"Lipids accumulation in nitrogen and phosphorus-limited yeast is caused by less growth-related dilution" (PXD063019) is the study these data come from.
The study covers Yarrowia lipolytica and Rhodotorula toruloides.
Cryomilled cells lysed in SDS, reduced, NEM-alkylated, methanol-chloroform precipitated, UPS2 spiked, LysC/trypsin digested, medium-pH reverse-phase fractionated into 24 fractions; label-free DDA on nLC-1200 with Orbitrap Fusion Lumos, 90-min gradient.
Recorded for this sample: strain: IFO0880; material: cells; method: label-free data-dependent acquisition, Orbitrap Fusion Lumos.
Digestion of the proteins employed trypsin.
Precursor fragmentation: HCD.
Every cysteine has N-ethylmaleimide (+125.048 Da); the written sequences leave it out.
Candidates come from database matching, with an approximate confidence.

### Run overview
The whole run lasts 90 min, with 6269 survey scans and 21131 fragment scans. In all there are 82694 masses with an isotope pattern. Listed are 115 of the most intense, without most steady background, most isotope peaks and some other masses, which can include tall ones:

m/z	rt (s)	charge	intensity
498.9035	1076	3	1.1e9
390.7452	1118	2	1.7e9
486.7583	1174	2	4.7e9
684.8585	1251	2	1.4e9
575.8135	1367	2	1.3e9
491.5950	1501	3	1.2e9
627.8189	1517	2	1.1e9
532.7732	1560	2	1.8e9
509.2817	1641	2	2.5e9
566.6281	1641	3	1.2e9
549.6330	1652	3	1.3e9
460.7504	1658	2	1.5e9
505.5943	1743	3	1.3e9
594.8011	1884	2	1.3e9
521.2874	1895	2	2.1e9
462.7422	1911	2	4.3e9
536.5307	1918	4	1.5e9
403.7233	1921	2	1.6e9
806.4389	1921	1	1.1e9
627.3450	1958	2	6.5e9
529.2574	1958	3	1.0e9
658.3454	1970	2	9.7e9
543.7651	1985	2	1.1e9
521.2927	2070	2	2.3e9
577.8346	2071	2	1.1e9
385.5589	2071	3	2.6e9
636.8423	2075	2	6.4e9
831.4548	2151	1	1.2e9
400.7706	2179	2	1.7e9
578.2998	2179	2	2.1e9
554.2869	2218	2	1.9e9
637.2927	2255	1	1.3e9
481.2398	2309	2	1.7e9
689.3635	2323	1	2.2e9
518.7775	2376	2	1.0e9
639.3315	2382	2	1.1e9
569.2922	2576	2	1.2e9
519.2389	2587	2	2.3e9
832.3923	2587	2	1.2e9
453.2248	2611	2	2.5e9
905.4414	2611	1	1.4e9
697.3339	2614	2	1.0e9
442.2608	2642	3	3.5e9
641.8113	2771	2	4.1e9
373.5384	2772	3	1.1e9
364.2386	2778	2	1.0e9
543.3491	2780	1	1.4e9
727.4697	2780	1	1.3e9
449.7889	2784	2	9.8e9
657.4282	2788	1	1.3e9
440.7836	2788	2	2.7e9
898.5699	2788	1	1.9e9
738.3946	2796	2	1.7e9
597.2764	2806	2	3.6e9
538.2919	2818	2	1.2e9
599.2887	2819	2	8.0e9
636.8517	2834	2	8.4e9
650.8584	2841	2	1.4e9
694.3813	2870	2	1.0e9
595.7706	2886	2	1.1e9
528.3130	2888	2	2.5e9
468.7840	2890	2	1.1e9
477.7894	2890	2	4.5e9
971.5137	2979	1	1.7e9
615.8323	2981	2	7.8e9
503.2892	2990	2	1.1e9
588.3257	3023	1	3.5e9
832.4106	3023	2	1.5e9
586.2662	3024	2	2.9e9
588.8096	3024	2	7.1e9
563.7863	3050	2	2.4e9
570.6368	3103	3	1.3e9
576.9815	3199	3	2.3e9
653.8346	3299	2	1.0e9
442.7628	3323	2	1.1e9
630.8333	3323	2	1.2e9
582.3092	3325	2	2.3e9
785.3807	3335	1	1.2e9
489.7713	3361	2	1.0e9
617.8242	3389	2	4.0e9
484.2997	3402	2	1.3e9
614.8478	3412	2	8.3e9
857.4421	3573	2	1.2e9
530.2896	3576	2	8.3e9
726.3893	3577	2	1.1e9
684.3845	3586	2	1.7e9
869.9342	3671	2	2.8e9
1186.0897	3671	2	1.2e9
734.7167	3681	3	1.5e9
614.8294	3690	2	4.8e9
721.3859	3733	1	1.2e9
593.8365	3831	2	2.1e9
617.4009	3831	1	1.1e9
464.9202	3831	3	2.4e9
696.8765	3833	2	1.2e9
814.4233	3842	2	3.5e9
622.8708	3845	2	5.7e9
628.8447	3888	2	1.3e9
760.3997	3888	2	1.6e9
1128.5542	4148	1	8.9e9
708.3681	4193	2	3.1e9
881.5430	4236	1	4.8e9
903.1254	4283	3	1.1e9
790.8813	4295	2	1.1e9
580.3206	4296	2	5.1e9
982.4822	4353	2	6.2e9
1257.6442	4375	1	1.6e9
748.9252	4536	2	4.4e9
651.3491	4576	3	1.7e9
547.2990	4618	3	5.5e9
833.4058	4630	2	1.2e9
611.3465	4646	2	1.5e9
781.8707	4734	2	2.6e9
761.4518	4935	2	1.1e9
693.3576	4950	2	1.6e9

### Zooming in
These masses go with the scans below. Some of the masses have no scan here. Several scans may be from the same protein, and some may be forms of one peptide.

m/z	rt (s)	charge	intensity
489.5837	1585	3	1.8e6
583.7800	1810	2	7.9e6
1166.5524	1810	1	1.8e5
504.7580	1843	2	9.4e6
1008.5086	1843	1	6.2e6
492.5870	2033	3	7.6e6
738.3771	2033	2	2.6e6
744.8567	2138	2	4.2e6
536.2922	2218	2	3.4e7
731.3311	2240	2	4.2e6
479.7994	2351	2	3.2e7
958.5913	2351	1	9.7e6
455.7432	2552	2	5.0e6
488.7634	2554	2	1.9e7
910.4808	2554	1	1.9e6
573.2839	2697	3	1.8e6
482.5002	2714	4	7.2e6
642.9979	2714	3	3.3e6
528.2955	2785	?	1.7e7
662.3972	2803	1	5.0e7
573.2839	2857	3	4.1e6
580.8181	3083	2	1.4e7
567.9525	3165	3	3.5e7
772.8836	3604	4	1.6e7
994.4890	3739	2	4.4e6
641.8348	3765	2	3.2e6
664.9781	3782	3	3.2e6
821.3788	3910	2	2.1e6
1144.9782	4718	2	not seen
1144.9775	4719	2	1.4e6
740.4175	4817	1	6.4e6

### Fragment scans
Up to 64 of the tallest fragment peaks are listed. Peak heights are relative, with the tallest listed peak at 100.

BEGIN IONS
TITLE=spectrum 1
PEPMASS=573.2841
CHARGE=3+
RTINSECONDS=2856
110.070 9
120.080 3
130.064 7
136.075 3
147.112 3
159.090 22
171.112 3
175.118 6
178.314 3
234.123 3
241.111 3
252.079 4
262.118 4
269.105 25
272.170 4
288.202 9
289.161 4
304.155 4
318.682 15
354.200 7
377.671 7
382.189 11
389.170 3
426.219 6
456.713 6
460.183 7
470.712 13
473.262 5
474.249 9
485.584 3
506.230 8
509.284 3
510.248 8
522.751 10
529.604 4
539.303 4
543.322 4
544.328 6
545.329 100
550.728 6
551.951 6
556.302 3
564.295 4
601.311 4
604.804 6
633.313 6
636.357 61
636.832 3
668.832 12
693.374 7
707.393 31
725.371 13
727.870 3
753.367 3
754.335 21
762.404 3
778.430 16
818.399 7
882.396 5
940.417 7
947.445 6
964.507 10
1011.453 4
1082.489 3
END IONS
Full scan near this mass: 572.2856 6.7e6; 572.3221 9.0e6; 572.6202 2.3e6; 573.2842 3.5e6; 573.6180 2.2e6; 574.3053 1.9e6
Proposed sequence: MHIAGPM[Oxidation]WAAPIHNR 99%
Assignments: Imm-H (110.070), Imm-W (159.090), y1 (175.118), a2 (241.111), b2 (269.105), y2 (289.161), b6 2+ (304.155), y5 2+ (318.682), y6 2+ (354.200), b7 2+ (377.671), b3 (382.189), y3 (426.219), b8 2+ (470.712), y8-NH3 2+ (474.249), b9 2+ (506.230), b5 (510.248), y14 3+ (529.604), y4 (539.303), p-CH4SO 3+ (551.951), y11-CH4SO 2+ (601.311), y10 2+ (604.804), y11 2+ (633.313), y5 (636.357), y12-CH4SO 2+ (636.832), y12 2+ (668.832), y13-CH4SO 2+ (693.374), y6 (707.393), y13 2+ (725.371), b7 (754.335), y7 (778.430), b8 (940.417), y8 (964.507), b9 (1011.453), b10 (1082.489)

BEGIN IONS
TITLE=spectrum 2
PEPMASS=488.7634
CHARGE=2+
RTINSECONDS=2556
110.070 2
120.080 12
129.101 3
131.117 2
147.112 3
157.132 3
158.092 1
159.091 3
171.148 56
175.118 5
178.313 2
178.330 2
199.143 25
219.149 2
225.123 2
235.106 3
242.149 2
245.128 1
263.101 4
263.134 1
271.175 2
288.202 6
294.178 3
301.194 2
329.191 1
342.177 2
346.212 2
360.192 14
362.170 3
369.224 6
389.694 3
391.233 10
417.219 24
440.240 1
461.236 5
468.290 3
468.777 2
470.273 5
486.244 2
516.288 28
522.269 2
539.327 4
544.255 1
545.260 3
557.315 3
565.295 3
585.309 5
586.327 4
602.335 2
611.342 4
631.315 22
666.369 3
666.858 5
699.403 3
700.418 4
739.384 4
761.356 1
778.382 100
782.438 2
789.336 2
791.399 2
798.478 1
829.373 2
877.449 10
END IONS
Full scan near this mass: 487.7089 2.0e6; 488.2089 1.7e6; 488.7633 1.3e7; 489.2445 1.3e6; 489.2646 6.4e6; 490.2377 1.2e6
Proposed sequence: VVFDVGGQR 99%
Assignments: Imm-F (120.080), y1-NH3 (158.092), a2 (171.148), y1 (175.118), b2 (199.143), internal FD-CO (235.106), internal FD (263.101), internal VGGQ (342.177), b3 (346.212), internal VFD (362.170), y7 2+ (389.694), y4 (417.219), b4 (461.236), y5 (516.288), y6 (631.315), y7-NH3 (761.356), y7 (778.382), y8 (877.449)

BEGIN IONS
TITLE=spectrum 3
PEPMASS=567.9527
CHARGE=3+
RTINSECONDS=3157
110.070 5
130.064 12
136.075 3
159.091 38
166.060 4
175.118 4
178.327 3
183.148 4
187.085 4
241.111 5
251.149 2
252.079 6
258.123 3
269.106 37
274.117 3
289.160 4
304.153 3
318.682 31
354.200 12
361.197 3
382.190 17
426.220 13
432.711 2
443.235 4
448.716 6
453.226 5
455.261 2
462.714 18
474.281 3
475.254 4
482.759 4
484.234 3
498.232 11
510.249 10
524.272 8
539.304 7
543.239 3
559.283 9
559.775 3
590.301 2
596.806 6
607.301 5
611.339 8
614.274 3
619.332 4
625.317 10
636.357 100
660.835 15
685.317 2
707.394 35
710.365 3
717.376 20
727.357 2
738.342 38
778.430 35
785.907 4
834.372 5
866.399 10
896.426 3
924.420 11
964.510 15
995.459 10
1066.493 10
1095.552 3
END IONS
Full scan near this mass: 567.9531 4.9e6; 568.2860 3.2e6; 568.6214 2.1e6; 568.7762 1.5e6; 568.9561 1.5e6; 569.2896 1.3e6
Relative to scan 1, this peptide measures about 15.99 Da lighter. Shared peaks include that scan's y3, y4, y5, y5 2+, y6, y6 2+, y7 and y8. Moved by the same mass, divided by the ion's charge: scan 1's b7 to 738.342, b8 to 924.420, b8 2+ to 462.714, b9 to 995.459, b9 2+ to 498.232.
Proposed sequence: MHIAGPMWAAPIHNR 99%
Assignments: Imm-H (110.070), Imm-W (159.091), y1 (175.118), a2 (241.111), internal HI (251.149), internal WA (258.123), b2 (269.106), y2 (289.160), b6 2+ (304.153), y5 2+ (318.682), y6 2+ (354.200), b3 (382.190), y3 (426.220), b4 (453.226), b8 2+ (462.714), y8 2+ (482.759), b9 2+ (498.232), b5 (510.249), y14 3+ (524.272), y4 (539.304), y10 2+ (596.806), b6 (607.301), y5-NH3 (619.332), y11 2+ (625.317), y5 (636.357), y12 2+ (660.835), y6 (707.394), y13 2+ (717.376), b7 (738.342), y7 (778.430), y14 2+ (785.907), a8 (896.426), b8 (924.420), y8 (964.510), b9 (995.459), b10 (1066.493), y9 (1095.552)

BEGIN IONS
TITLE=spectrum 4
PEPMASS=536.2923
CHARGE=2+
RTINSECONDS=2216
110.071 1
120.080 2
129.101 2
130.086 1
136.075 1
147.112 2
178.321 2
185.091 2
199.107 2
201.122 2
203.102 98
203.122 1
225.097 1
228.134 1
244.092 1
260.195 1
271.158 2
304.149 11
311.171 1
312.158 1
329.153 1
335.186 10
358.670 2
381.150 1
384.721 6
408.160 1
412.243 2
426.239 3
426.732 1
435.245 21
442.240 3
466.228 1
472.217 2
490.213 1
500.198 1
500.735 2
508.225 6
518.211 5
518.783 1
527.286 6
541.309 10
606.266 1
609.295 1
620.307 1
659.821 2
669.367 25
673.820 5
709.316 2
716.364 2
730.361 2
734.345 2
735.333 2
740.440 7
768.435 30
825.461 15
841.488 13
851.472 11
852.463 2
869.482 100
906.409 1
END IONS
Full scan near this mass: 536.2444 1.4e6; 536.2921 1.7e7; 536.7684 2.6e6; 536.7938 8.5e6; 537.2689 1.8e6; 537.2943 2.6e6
Proposed sequence: RGDIVQVTPS 99%
Assignments: y2-H2O (185.091), internal TP (199.107), internal VT (201.122), y2 (203.102), internal VQ (228.134), b5 2+ (271.158), y3 (304.149), b3 (329.153), b6 2+ (335.186), b7 2+ (384.721), b8-H2O 2+ (426.239), b8-NH3 2+ (426.732), b8 2+ (435.245), b4 (442.240), p-H2O 2+ (527.286), b5 (541.309), b6 (669.367), a7 (740.440), b7 (768.435), a8 (841.488), b8-H2O (851.472), b8-NH3 (852.463), b8 (869.482)

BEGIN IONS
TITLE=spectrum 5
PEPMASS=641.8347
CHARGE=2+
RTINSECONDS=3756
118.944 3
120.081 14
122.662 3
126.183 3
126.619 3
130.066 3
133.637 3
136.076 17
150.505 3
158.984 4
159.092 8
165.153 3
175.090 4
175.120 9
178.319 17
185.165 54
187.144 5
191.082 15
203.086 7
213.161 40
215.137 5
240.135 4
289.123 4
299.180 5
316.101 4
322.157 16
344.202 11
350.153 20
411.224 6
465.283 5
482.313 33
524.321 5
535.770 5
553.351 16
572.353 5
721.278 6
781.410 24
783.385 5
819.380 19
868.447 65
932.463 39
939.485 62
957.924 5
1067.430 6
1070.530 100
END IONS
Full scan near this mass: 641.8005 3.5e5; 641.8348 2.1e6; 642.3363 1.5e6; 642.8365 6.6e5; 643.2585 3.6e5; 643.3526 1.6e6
Proposed sequence: VIMASCAPPIR 99%
Assignments: y1 (175.120), a2 (185.165), internal MA (203.086), b2 (213.161), internal SC (316.101), b3 (344.202), y4-NH3 (465.283), y4 (482.313), y9 2+ (535.770), y5 (553.351), y6 (781.410), y7 (868.447), y8 (939.485), y9 (1070.530)

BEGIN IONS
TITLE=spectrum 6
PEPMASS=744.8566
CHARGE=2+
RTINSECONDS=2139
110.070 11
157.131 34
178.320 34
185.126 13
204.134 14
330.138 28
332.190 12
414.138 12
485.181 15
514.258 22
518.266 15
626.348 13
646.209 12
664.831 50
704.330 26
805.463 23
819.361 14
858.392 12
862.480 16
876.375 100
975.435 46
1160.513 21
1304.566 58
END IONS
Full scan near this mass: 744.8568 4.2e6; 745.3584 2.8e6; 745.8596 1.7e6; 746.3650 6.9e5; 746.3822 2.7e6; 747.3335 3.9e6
Proposed sequence: AISGGQVGDGEWQGK 99%
Assignments: a2 (157.131), b2 (185.126), y2 (204.134), internal SGGQ (330.138), y3 (332.190), b6 (514.258), y4 (518.266), y6 (704.330), y7 (819.361), y8 (876.375), y9 (975.435), y11 (1160.513), y13 (1304.566)

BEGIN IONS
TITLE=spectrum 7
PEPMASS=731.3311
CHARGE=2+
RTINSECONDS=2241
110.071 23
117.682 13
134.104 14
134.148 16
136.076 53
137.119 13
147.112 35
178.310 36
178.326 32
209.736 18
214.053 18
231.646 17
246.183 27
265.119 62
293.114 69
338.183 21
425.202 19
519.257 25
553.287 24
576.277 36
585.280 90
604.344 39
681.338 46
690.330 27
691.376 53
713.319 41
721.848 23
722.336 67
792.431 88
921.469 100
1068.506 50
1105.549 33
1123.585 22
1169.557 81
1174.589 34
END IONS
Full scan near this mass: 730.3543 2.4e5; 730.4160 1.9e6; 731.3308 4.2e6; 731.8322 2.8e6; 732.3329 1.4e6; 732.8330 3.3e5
Proposed sequence: YETM[Oxidation]ETSGGPFVK 99%
Assignments: Imm-Y (136.076), y1 (147.112), y2 (246.183), a2 (265.119), b2 (293.114), y11-H2O 2+ (576.277), y11 2+ (585.280), y6 (604.344), y7 (691.376), p-H2O 2+ (722.336), y8 (792.431), y9 (921.469), y10 (1068.506), y11-CH4SO (1105.549), y11 (1169.557)

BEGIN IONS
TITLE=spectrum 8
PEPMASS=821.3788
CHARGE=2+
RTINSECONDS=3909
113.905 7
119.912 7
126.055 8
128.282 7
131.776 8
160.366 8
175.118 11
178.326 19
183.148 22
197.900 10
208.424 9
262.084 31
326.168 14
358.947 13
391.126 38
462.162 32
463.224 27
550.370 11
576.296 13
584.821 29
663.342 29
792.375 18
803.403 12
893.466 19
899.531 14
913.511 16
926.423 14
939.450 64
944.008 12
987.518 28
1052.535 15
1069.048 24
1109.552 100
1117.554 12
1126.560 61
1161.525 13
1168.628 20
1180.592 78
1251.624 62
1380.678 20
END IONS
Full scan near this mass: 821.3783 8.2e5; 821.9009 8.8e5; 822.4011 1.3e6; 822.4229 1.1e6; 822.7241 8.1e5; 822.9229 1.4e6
Proposed sequence: M[Oxidation]NEAAGLFESISNSR 99%
Assignments: y1 (175.118), b2 (262.084), b3 (391.126), b4 (462.162), y4 (463.224), y6 (663.342), y7 (792.375), y8 (939.450), y9 (1052.535), y10 (1109.552), b11-H2O (1161.525), y11 (1180.592), y12 (1251.624), y13 (1380.678)

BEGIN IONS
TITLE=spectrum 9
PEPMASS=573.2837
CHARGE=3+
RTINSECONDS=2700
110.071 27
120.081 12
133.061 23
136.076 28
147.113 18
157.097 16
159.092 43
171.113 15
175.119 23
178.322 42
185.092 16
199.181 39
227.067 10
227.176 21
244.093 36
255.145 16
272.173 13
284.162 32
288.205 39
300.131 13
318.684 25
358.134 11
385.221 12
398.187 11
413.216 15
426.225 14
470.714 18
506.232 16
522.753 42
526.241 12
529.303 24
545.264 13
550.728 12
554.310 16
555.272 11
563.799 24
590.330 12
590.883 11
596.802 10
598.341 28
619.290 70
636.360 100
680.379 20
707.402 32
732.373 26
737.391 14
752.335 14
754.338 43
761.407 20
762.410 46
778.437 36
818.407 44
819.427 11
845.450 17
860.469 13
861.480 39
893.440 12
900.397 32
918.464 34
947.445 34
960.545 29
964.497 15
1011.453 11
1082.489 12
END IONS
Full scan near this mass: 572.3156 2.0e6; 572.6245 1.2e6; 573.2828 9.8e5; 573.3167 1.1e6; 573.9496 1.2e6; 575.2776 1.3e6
The same precursor as scan 1, but 3 min earlier. A modification may sit on another residue here, which would move the fragments between the two sites. Shared peaks include that scan's b10, y1, y3, y5, y5 2+, y6, y7 and y8.
Proposed sequence: M[Oxidation]HIAGPMWAAPIHNR 99%
Assignments: Imm-H (110.071), Imm-W (159.092), y1 (175.119), y5 2+ (318.684), b3 (398.187), y3 (426.225), b8 2+ (470.714), b9 2+ (506.232), b5 (526.241), y10 2+ (596.802), y5 (636.360), y6 (707.402), b7 (754.338), y7-NH3 (761.407), y7 (778.437), y8 (964.497), b9 (1011.453), b10 (1082.489)

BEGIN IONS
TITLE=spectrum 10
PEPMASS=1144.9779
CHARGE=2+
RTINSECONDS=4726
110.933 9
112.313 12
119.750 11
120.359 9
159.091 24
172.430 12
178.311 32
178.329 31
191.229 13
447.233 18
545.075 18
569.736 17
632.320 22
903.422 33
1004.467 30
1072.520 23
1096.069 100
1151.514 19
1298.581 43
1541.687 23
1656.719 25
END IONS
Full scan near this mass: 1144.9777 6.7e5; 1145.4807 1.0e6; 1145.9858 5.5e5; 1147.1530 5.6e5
Proposed sequence: ESWTEDGWFM[Oxidation]TGDVGQWNK 90%
Assignments: Imm-W (159.091), y3 (447.233), y5 (632.320), y8 (903.422), y9 (1004.467), y10 (1151.514), y11 (1298.581), y13 (1541.687), y14 (1656.719)

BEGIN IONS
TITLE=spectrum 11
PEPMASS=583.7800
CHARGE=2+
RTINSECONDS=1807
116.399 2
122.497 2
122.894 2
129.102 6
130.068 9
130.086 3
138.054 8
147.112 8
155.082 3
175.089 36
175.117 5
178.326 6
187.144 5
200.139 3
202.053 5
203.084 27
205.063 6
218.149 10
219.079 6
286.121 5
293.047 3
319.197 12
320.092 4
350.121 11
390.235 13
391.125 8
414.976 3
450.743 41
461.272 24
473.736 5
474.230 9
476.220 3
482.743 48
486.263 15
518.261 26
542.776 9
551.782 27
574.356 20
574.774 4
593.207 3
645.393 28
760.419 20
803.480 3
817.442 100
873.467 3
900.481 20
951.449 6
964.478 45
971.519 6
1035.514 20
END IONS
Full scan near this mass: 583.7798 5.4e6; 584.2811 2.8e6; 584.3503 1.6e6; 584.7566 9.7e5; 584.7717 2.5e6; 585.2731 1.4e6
Proposed sequence: MAM[Oxidation]GDALAATAK 99%
Assignments: y1-H2O (129.102), y1-NH3 (130.086), y1 (147.112), a2 (175.089), y2-H2O (200.139), b2 (203.084), internal M[Oxidation]G (205.063), y2 (218.149), internal AM[Oxidation] (219.079), b3-CH4SO (286.121), y3 (319.197), internal M[Oxidation]GD (320.092), b3 (350.121), y4 (390.235), internal AM[Oxidation]GD (391.125), y10-CH4SO 2+ (450.743), y5 (461.272), y10-H2O 2+ (473.736), y10-NH3 2+ (474.230), y10 2+ (482.743), y11-CH4SO 2+ (486.263), y11 2+ (518.261), p-CH4SO 2+ (551.782), y6 (574.356), p-H2O 2+ (574.774), b6 (593.207), y7 (645.393), y8 (760.419), y9 (817.442), y10-CH4SO (900.481), y10 (964.478), y11-CH4SO (971.519), y11 (1035.514)

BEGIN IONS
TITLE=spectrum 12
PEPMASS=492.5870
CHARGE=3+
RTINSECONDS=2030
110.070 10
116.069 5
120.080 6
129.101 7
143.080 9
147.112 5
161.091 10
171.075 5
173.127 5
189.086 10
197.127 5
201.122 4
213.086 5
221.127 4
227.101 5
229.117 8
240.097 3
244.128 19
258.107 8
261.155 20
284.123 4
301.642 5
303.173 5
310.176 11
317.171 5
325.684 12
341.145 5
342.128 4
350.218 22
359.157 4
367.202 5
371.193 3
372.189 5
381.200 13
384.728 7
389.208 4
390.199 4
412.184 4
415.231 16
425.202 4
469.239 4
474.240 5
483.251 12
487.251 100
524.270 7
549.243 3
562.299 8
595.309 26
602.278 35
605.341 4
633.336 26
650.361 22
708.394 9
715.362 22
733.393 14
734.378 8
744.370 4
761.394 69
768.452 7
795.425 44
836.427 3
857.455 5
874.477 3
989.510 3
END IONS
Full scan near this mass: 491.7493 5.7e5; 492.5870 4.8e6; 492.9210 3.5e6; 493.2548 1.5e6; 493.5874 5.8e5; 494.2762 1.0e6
Proposed sequence: LVHPDAQIDPENK 99%
Assignments: Imm-H (110.070), y1-H2O (129.101), y1 (147.112), internal ID-CO (201.122), internal PD (213.086), internal PE (227.101), internal ID (229.117), y4 2+ (244.128), y2 (261.155), internal PDA (284.123), y5 2+ (301.642), b6 2+ (317.171), internal PEN (341.145), internal DPE (342.128), b3 (350.218), y3-H2O (372.189), b7 2+ (381.200), y3 (390.199), internal PDAQ (412.184), y4-H2O (469.239), y4 (487.251), b5 (562.299), y5 (602.278), a6 (605.341), b6 (633.336), y6 (715.362), b7-NH3 (744.370), b7 (761.394), b8-NH3 (857.455), b8 (874.477), b9 (989.510)

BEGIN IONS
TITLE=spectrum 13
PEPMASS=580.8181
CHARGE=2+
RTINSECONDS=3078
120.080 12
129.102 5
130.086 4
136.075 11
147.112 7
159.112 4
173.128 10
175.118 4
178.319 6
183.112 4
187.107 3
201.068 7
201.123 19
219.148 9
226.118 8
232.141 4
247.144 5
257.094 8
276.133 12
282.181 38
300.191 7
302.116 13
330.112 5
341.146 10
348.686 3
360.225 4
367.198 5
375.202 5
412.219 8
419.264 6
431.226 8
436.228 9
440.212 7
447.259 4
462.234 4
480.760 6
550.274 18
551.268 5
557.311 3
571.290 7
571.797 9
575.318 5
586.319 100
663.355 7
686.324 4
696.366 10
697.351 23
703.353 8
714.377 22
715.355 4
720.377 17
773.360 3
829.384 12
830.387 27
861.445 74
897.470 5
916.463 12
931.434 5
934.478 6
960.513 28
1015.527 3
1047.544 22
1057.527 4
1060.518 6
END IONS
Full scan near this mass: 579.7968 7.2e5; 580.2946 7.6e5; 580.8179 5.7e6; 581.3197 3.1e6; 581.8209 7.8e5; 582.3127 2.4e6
Proposed sequence: LSVFQPENVK 99%
Assignments: Imm-F (120.080), y1-H2O (129.102), y1-NH3 (130.086), y1 (147.112), internal SV-CO (159.112), a2 (173.128), b2-H2O (183.112), internal SV (187.107), b2 (201.123), internal VF-CO (219.148), internal QP (226.118), internal VF (247.144), internal FQ (276.133), b3-H2O (282.181), b3 (300.191), internal PEN (341.146), y6-H2O 2+ (348.686), y3 (360.225), internal VFQ (375.202), a4 (419.264), y7 2+ (431.226), internal PENV (440.212), b4 (447.259), internal SVFQ (462.234), y8 2+ (480.760), b5-H2O (557.311), b5 (575.318), y5 (586.319), y6-H2O (696.366), y6-NH3 (697.351), y6 (714.377), y7 (861.445), y8 (960.513), y9 (1047.544)

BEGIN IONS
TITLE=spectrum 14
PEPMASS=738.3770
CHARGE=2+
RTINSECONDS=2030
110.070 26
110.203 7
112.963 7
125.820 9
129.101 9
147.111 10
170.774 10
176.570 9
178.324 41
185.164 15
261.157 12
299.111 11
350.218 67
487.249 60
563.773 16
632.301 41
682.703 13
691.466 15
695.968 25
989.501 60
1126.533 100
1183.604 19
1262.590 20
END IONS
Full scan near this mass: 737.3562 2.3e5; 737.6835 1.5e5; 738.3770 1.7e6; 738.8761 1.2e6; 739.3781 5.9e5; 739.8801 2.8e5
The same neutral mass as scan 12, at another charge and at about the same time. Shared peaks include that scan's b3, b9, y1, y2 and y4.
Proposed sequence: LVHPDAQIDPENK 90%
Assignments: Imm-H (110.070), y1-H2O (129.101), y1 (147.111), a2 (185.164), y2 (261.157), b3 (350.218), y4 (487.249), y10 2+ (563.773), y11 2+ (632.301), b9 (989.501), y10 (1126.533)

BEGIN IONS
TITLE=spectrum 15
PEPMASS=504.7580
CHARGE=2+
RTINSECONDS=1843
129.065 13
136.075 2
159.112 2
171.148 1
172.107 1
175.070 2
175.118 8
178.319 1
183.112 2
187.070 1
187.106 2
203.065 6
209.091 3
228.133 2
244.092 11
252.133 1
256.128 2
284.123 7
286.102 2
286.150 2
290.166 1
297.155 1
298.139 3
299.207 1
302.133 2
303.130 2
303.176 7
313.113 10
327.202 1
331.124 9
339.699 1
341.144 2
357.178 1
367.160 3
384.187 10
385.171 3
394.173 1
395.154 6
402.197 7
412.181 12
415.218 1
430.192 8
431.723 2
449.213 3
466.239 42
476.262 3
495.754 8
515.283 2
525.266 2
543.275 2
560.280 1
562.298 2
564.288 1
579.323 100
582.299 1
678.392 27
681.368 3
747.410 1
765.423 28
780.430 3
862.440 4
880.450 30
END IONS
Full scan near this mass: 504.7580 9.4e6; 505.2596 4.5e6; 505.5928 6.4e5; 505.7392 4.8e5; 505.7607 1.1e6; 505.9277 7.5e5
Proposed sequence: GADSVIYQR 99%
Assignments: b2 (129.065), Imm-Y (136.075), internal SV-CO (159.112), internal DS-CO (175.070), y1 (175.118), internal AD (187.070), internal SV (187.106), internal DS (203.065), b3 (244.092), internal DSV-H2O (284.123), y2-NH3 (286.150), y4 2+ (290.166), internal DSV (302.133), a4 (303.130), y2 (303.176), b4-H2O (313.113), b4 (331.124), y5 2+ (339.699), a5 (402.197), b5-H2O (412.181), internal DSVI (415.218), b5 (430.192), y7-H2O 2+ (431.723), y3-NH3 (449.213), y3 (466.239), p-H2O 2+ (495.754), a6 (515.283), b6-H2O (525.266), b6 (543.275), y4-NH3 (562.298), y4 (579.323), y5 (678.392), y6-H2O (747.410), y6 (765.423), y7-H2O (862.440), y7 (880.450)

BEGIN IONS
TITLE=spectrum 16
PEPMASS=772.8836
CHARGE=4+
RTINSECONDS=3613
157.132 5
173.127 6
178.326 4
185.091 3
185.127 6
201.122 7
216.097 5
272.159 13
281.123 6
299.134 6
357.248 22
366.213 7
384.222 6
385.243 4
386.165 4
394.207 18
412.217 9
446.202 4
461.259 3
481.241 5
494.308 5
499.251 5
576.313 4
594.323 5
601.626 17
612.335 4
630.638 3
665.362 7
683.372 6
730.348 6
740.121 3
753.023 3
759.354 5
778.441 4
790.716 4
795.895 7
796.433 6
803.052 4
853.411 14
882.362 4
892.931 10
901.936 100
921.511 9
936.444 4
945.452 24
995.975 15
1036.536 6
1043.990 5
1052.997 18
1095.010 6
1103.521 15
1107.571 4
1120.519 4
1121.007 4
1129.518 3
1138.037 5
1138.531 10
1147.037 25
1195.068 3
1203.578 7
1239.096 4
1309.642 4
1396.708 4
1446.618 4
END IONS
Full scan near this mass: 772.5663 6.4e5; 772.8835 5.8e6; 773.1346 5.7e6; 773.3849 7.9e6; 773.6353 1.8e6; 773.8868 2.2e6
Proposed sequence: unidentified

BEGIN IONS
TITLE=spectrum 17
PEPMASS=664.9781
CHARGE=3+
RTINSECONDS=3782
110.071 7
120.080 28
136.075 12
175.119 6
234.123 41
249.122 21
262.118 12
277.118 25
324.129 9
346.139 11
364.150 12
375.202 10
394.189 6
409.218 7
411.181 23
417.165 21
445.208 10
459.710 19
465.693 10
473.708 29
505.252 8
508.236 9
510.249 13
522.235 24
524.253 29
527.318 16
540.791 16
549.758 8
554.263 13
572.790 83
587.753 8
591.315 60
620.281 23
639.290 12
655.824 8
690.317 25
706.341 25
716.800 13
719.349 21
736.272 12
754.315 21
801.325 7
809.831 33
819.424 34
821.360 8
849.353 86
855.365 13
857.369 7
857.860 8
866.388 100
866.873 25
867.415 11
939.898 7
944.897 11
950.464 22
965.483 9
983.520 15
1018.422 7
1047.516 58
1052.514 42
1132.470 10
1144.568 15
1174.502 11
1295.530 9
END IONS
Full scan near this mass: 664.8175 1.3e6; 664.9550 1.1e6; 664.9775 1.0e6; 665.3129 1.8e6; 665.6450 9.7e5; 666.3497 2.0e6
Proposed sequence: ISAHDPCPPMLDPM[Oxidation]VTK 99%
Assignments: Imm-H (110.071), internal AHD (324.129), b4 (409.218), internal PM[Oxidation]VT (445.208), b8 2+ (473.708), b9 2+ (522.235), y5-CH4SO (527.318), y10-CH4SO 2+ (540.791), internal PPMLD (554.263), y10 2+ (572.790), b10 2+ (587.753), y5 (591.315), y6 (706.341), y7 (819.424), a7 (821.360), b7 (849.353), y8 (950.464), y9-CH4SO (983.520), y9 (1047.516), y10 (1144.568), b10 (1174.502)

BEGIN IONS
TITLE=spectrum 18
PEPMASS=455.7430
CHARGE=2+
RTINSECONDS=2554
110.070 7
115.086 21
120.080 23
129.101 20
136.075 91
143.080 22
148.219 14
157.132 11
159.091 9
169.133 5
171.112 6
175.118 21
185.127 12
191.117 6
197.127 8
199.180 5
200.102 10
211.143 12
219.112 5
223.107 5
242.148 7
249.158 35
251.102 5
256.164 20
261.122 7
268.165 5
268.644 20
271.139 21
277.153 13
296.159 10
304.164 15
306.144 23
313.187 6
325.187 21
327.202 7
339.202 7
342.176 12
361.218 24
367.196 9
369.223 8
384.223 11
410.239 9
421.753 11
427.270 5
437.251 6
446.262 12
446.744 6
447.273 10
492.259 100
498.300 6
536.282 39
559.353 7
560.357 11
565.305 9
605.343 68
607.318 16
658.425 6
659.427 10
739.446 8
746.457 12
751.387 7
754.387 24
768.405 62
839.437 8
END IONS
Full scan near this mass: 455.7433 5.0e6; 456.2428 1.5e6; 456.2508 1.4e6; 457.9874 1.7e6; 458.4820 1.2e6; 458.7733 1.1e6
Proposed sequence: AAYIMSVR 99%
Assignments: a2 (115.086), Imm-Y (136.075), b2 (143.080), y1 (175.118), internal YI-CO (249.158), internal YI (277.153), b3 (306.144), y3 (361.218), y4 (492.259), y5 (605.343), y6 (768.405), y7 (839.437)

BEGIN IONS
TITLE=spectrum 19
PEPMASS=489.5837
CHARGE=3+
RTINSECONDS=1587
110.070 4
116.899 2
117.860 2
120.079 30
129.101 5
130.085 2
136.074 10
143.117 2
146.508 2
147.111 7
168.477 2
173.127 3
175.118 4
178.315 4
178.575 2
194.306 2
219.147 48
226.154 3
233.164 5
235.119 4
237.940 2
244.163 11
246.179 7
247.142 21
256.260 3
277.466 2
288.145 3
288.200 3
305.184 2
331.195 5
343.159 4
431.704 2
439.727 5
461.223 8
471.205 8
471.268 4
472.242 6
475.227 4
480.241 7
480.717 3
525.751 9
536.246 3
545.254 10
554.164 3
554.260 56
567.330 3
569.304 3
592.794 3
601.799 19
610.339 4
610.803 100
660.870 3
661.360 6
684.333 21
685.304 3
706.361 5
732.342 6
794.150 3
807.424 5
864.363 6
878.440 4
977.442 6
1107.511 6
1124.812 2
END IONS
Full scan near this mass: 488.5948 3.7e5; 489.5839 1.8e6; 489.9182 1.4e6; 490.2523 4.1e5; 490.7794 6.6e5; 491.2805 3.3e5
Proposed sequence: VFLGGDATHTHSPK 99%
Assignments: Imm-H (110.070), Imm-F (120.079), y1-H2O (129.101), y1-NH3 (130.085), y1 (147.111), a2 (219.147), y2-H2O (226.154), y2 (244.163), b2 (247.142), y3 (331.195), internal LGGD (343.159), y8 2+ (439.727), y10 2+ (525.751), y11-H2O 2+ (545.254), y11 2+ (554.260), y5 (569.304), y12-H2O 2+ (601.799), y12 2+ (610.803), y13 2+ (684.333), y6 (706.361), y8 (878.440), y11 (1107.511)

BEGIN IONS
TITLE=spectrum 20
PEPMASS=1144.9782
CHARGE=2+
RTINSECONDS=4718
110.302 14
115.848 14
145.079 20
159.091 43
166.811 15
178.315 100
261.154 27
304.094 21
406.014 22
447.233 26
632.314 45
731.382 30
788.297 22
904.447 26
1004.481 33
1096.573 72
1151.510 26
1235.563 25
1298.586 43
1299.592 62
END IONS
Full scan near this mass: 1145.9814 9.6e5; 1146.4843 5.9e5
Same precursor as scan 10 and at about the same time. The peaks in common include that scan's y3, y5, y9, y10 and y11.
Proposed sequence: ESWTEDGWFM[Oxidation]TGDVGQWNK 90%
Assignments: Imm-W (159.091), y2 (261.154), y3 (447.233), y5 (632.314), y6 (731.382), y9 (1004.481), y10 (1151.510), y11 (1298.586), y11 13C (1299.592)

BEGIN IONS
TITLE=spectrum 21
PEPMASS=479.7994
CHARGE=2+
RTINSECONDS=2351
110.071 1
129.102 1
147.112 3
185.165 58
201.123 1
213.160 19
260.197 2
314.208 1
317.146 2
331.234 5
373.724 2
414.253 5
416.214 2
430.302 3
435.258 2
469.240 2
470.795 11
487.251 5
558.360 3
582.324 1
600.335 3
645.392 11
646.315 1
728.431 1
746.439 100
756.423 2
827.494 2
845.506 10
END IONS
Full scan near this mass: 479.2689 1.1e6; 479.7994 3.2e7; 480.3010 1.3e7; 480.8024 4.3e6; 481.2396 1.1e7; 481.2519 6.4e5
Proposed sequence: LVTSQVALK 99%
Assignments: y1-H2O (129.102), y1 (147.112), a2 (185.165), internal VT (201.123), b2 (213.160), y2 (260.197), b3 (314.208), internal TSQ (317.146), y3 (331.234), y7 2+ (373.724), y8-H2O 2+ (414.253), internal VTSQ (416.214), y4 (430.302), p-H2O 2+ (470.795), y5 (558.360), y6 (645.392), y7-H2O (728.431), y7 (746.439), y8-H2O (827.494), y8 (845.506)

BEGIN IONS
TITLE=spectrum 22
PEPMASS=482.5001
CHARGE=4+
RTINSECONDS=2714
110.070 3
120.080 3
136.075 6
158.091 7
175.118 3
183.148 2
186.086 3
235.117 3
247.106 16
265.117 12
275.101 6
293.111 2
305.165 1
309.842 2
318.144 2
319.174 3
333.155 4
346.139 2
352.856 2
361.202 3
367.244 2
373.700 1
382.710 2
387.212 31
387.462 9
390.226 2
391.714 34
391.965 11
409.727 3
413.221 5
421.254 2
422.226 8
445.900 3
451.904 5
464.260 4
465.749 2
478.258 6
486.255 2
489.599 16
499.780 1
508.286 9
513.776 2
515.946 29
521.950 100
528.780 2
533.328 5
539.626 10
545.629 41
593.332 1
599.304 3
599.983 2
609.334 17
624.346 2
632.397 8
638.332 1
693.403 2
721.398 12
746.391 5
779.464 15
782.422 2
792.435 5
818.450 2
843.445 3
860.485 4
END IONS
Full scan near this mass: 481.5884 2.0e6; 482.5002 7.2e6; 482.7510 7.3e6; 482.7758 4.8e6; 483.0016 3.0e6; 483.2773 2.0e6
Proposed sequence: EYAPLRPEGAPHTSVFR 99%
Assignments: Imm-H (110.070), Imm-F (120.080), Imm-Y (136.075), y1-NH3 (158.091), y1 (175.118), internal PH (235.117), a2 (265.117), b2-H2O (275.101), b2 (293.111), b3-H2O (346.139), internal PLR (367.244), y6 2+ (373.700), y14 4+ (391.714), y14 4+ 13C (391.965), y7-H2O 2+ (413.221), y3 (421.254), y7 2+ (422.226), y12 3+ (451.904), y9 2+ (486.255), y13 3+ (489.599), y4 (508.286), y14 3+ (521.950), y15 3+ (545.629), y11 2+ (599.304), y16 3+ (599.983), y5 (609.334), y6 (746.391), y14 2+ (782.422), y7 (843.445)
Likely also present: NAFVTTLAK [z=2] - b2 (186.086), b3 (333.155), y5 (533.328), y6 (632.397), y7 (779.464)

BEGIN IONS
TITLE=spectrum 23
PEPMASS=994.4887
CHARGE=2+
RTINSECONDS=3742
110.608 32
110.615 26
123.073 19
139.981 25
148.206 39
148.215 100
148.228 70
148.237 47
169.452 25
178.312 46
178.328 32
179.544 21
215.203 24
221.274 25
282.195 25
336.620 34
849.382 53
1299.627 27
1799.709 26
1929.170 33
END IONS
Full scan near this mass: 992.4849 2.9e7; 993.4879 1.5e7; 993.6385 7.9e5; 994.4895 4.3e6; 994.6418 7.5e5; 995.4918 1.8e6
Proposed sequence: none found

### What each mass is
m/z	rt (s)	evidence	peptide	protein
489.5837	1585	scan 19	VFLGGDATHTHSPK	Phenol 2-monooxygenase (A0A2T0AD14)
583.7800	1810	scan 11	MAM[Oxidation]GDALAATAK	Amidophosphoribosyltransferase (A0A061AZL1)
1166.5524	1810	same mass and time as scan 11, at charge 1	MAM[Oxidation]GDALAATAK	Amidophosphoribosyltransferase (A0A061AZL1)
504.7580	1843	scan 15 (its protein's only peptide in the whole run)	GADSVIYQR	P-type phospholipid transporter (A0A0K3CL41) (rests on one peptide)
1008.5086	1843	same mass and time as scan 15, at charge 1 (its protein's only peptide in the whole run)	GADSVIYQR	P-type phospholipid transporter (A0A0K3CL41) (rests on one peptide)
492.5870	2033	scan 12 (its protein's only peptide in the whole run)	LVHPDAQIDPENK	GmrSD restriction endonucleases N-terminal domain-containing protein (A0A2S9ZZV0) (rests on one peptide)
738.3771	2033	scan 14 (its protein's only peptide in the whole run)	LVHPDAQIDPENK	GmrSD restriction endonucleases N-terminal domain-containing protein (A0A2S9ZZV0) (rests on one peptide)
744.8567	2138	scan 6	AISGGQVGDGEWQGK	Phenol 2-monooxygenase (A0A2T0AD14)
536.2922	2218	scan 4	RGDIVQVTPS	FGENESH: predicted gene_8.50 protein (A0A0K3CF58)
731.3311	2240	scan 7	YETM[Oxidation]ETSGGPFVK	FGENESH: predicted gene_8.50 protein (A0A0K3CF58)
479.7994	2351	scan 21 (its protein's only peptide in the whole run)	LVTSQVALK	EKC/KEOPS complex subunit CGI121 (A0A2T0AAH5) (rests on one peptide)
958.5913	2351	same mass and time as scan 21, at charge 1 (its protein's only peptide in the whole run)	LVTSQVALK	EKC/KEOPS complex subunit CGI121 (A0A2T0AAH5) (rests on one peptide)
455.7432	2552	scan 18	AAYIMSVR	G-protein alpha subunit-domain containing protein (A0A2T0A616)
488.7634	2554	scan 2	VVFDVGGQR	G-protein alpha subunit-domain containing protein (A0A2T0A616)
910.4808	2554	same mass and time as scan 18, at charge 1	AAYIMSVR	G-protein alpha subunit-domain containing protein (A0A2T0A616)
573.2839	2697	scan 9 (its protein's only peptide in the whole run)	M[Oxidation]HIAGPMWAAPIHNR	tRNA (guanine(26)-N(2))-dimethyltransferase (A0A0K3CQN6) (rests on one peptide)
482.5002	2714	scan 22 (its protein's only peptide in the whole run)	EYAPLRPEGAPHTSVFR	Organic solute transporter Ostalpha-domain containing protein (A0A0K3CIJ0) (rests on one peptide)
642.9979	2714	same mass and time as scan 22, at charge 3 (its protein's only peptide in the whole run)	EYAPLRPEGAPHTSVFR	Organic solute transporter Ostalpha-domain containing protein (A0A0K3CIJ0) (rests on one peptide)
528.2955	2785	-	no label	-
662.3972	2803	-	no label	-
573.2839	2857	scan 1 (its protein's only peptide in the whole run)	MHIAGPM[Oxidation]WAAPIHNR	tRNA (guanine(26)-N(2))-dimethyltransferase (A0A0K3CQN6) (rests on one peptide)
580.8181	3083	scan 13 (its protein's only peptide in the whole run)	LSVFQPENVK	1-phosphatidylinositol-4-phosphate 5-kinase (A0A0K3CRE5) (rests on one peptide)
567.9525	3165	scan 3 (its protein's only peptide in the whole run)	MHIAGPMWAAPIHNR	tRNA (guanine(26)-N(2))-dimethyltransferase (A0A0K3CQN6) (rests on one peptide)
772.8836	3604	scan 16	no label	-
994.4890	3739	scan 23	no label	-
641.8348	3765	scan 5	VIMASCAPPIR	Amidophosphoribosyltransferase (A0A061AZL1)
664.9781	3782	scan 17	ISAHDPCPPMLDPM[Oxidation]VTK	G-protein alpha subunit-domain containing protein (A0A2T0A616)
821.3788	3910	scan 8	M[Oxidation]NEAAGLFESISNSR	G-protein alpha subunit-domain containing protein (A0A2T0A616)
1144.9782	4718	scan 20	ESWTEDGWFM[Oxidation]TGDVGQWNK	FGENESH: predicted gene_8.50 protein (A0A0K3CF58)
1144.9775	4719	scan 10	ESWTEDGWFM[Oxidation]TGDVGQWNK	FGENESH: predicted gene_8.50 protein (A0A0K3CF58)
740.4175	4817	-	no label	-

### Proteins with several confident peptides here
- Scans 2, 8, 17 and 18: 4 peptides of G-protein alpha subunit-domain containing protein (AAT19DRAFT_16215, A0A2T0A616). These scans cover residues 200-224, 296-304 and 342-356 of its 453 residues.
- Scans 4, 7, 10 and 20: 3 peptides of FGENESH: predicted gene_8.50 protein (FGENESH: predicted gene_8.50, A0A0K3CF58). These scans cover residues 613-631, 1332-1344 and 1561-1570 of its 1583 residues.
- Scans 5 and 11: 2 peptides of Amidophosphoribosyltransferase (RHTO0S_07e06106g, A0A061AZL1). These scans cover residues 280-291 and 396-406 of its 566 residues.
- Scans 6 and 19: 2 peptides of Phenol 2-monooxygenase (AAT19DRAFT_12923, A0A2T0AD14). These scans cover residues 262-276 and 394-407 of its 740 residues.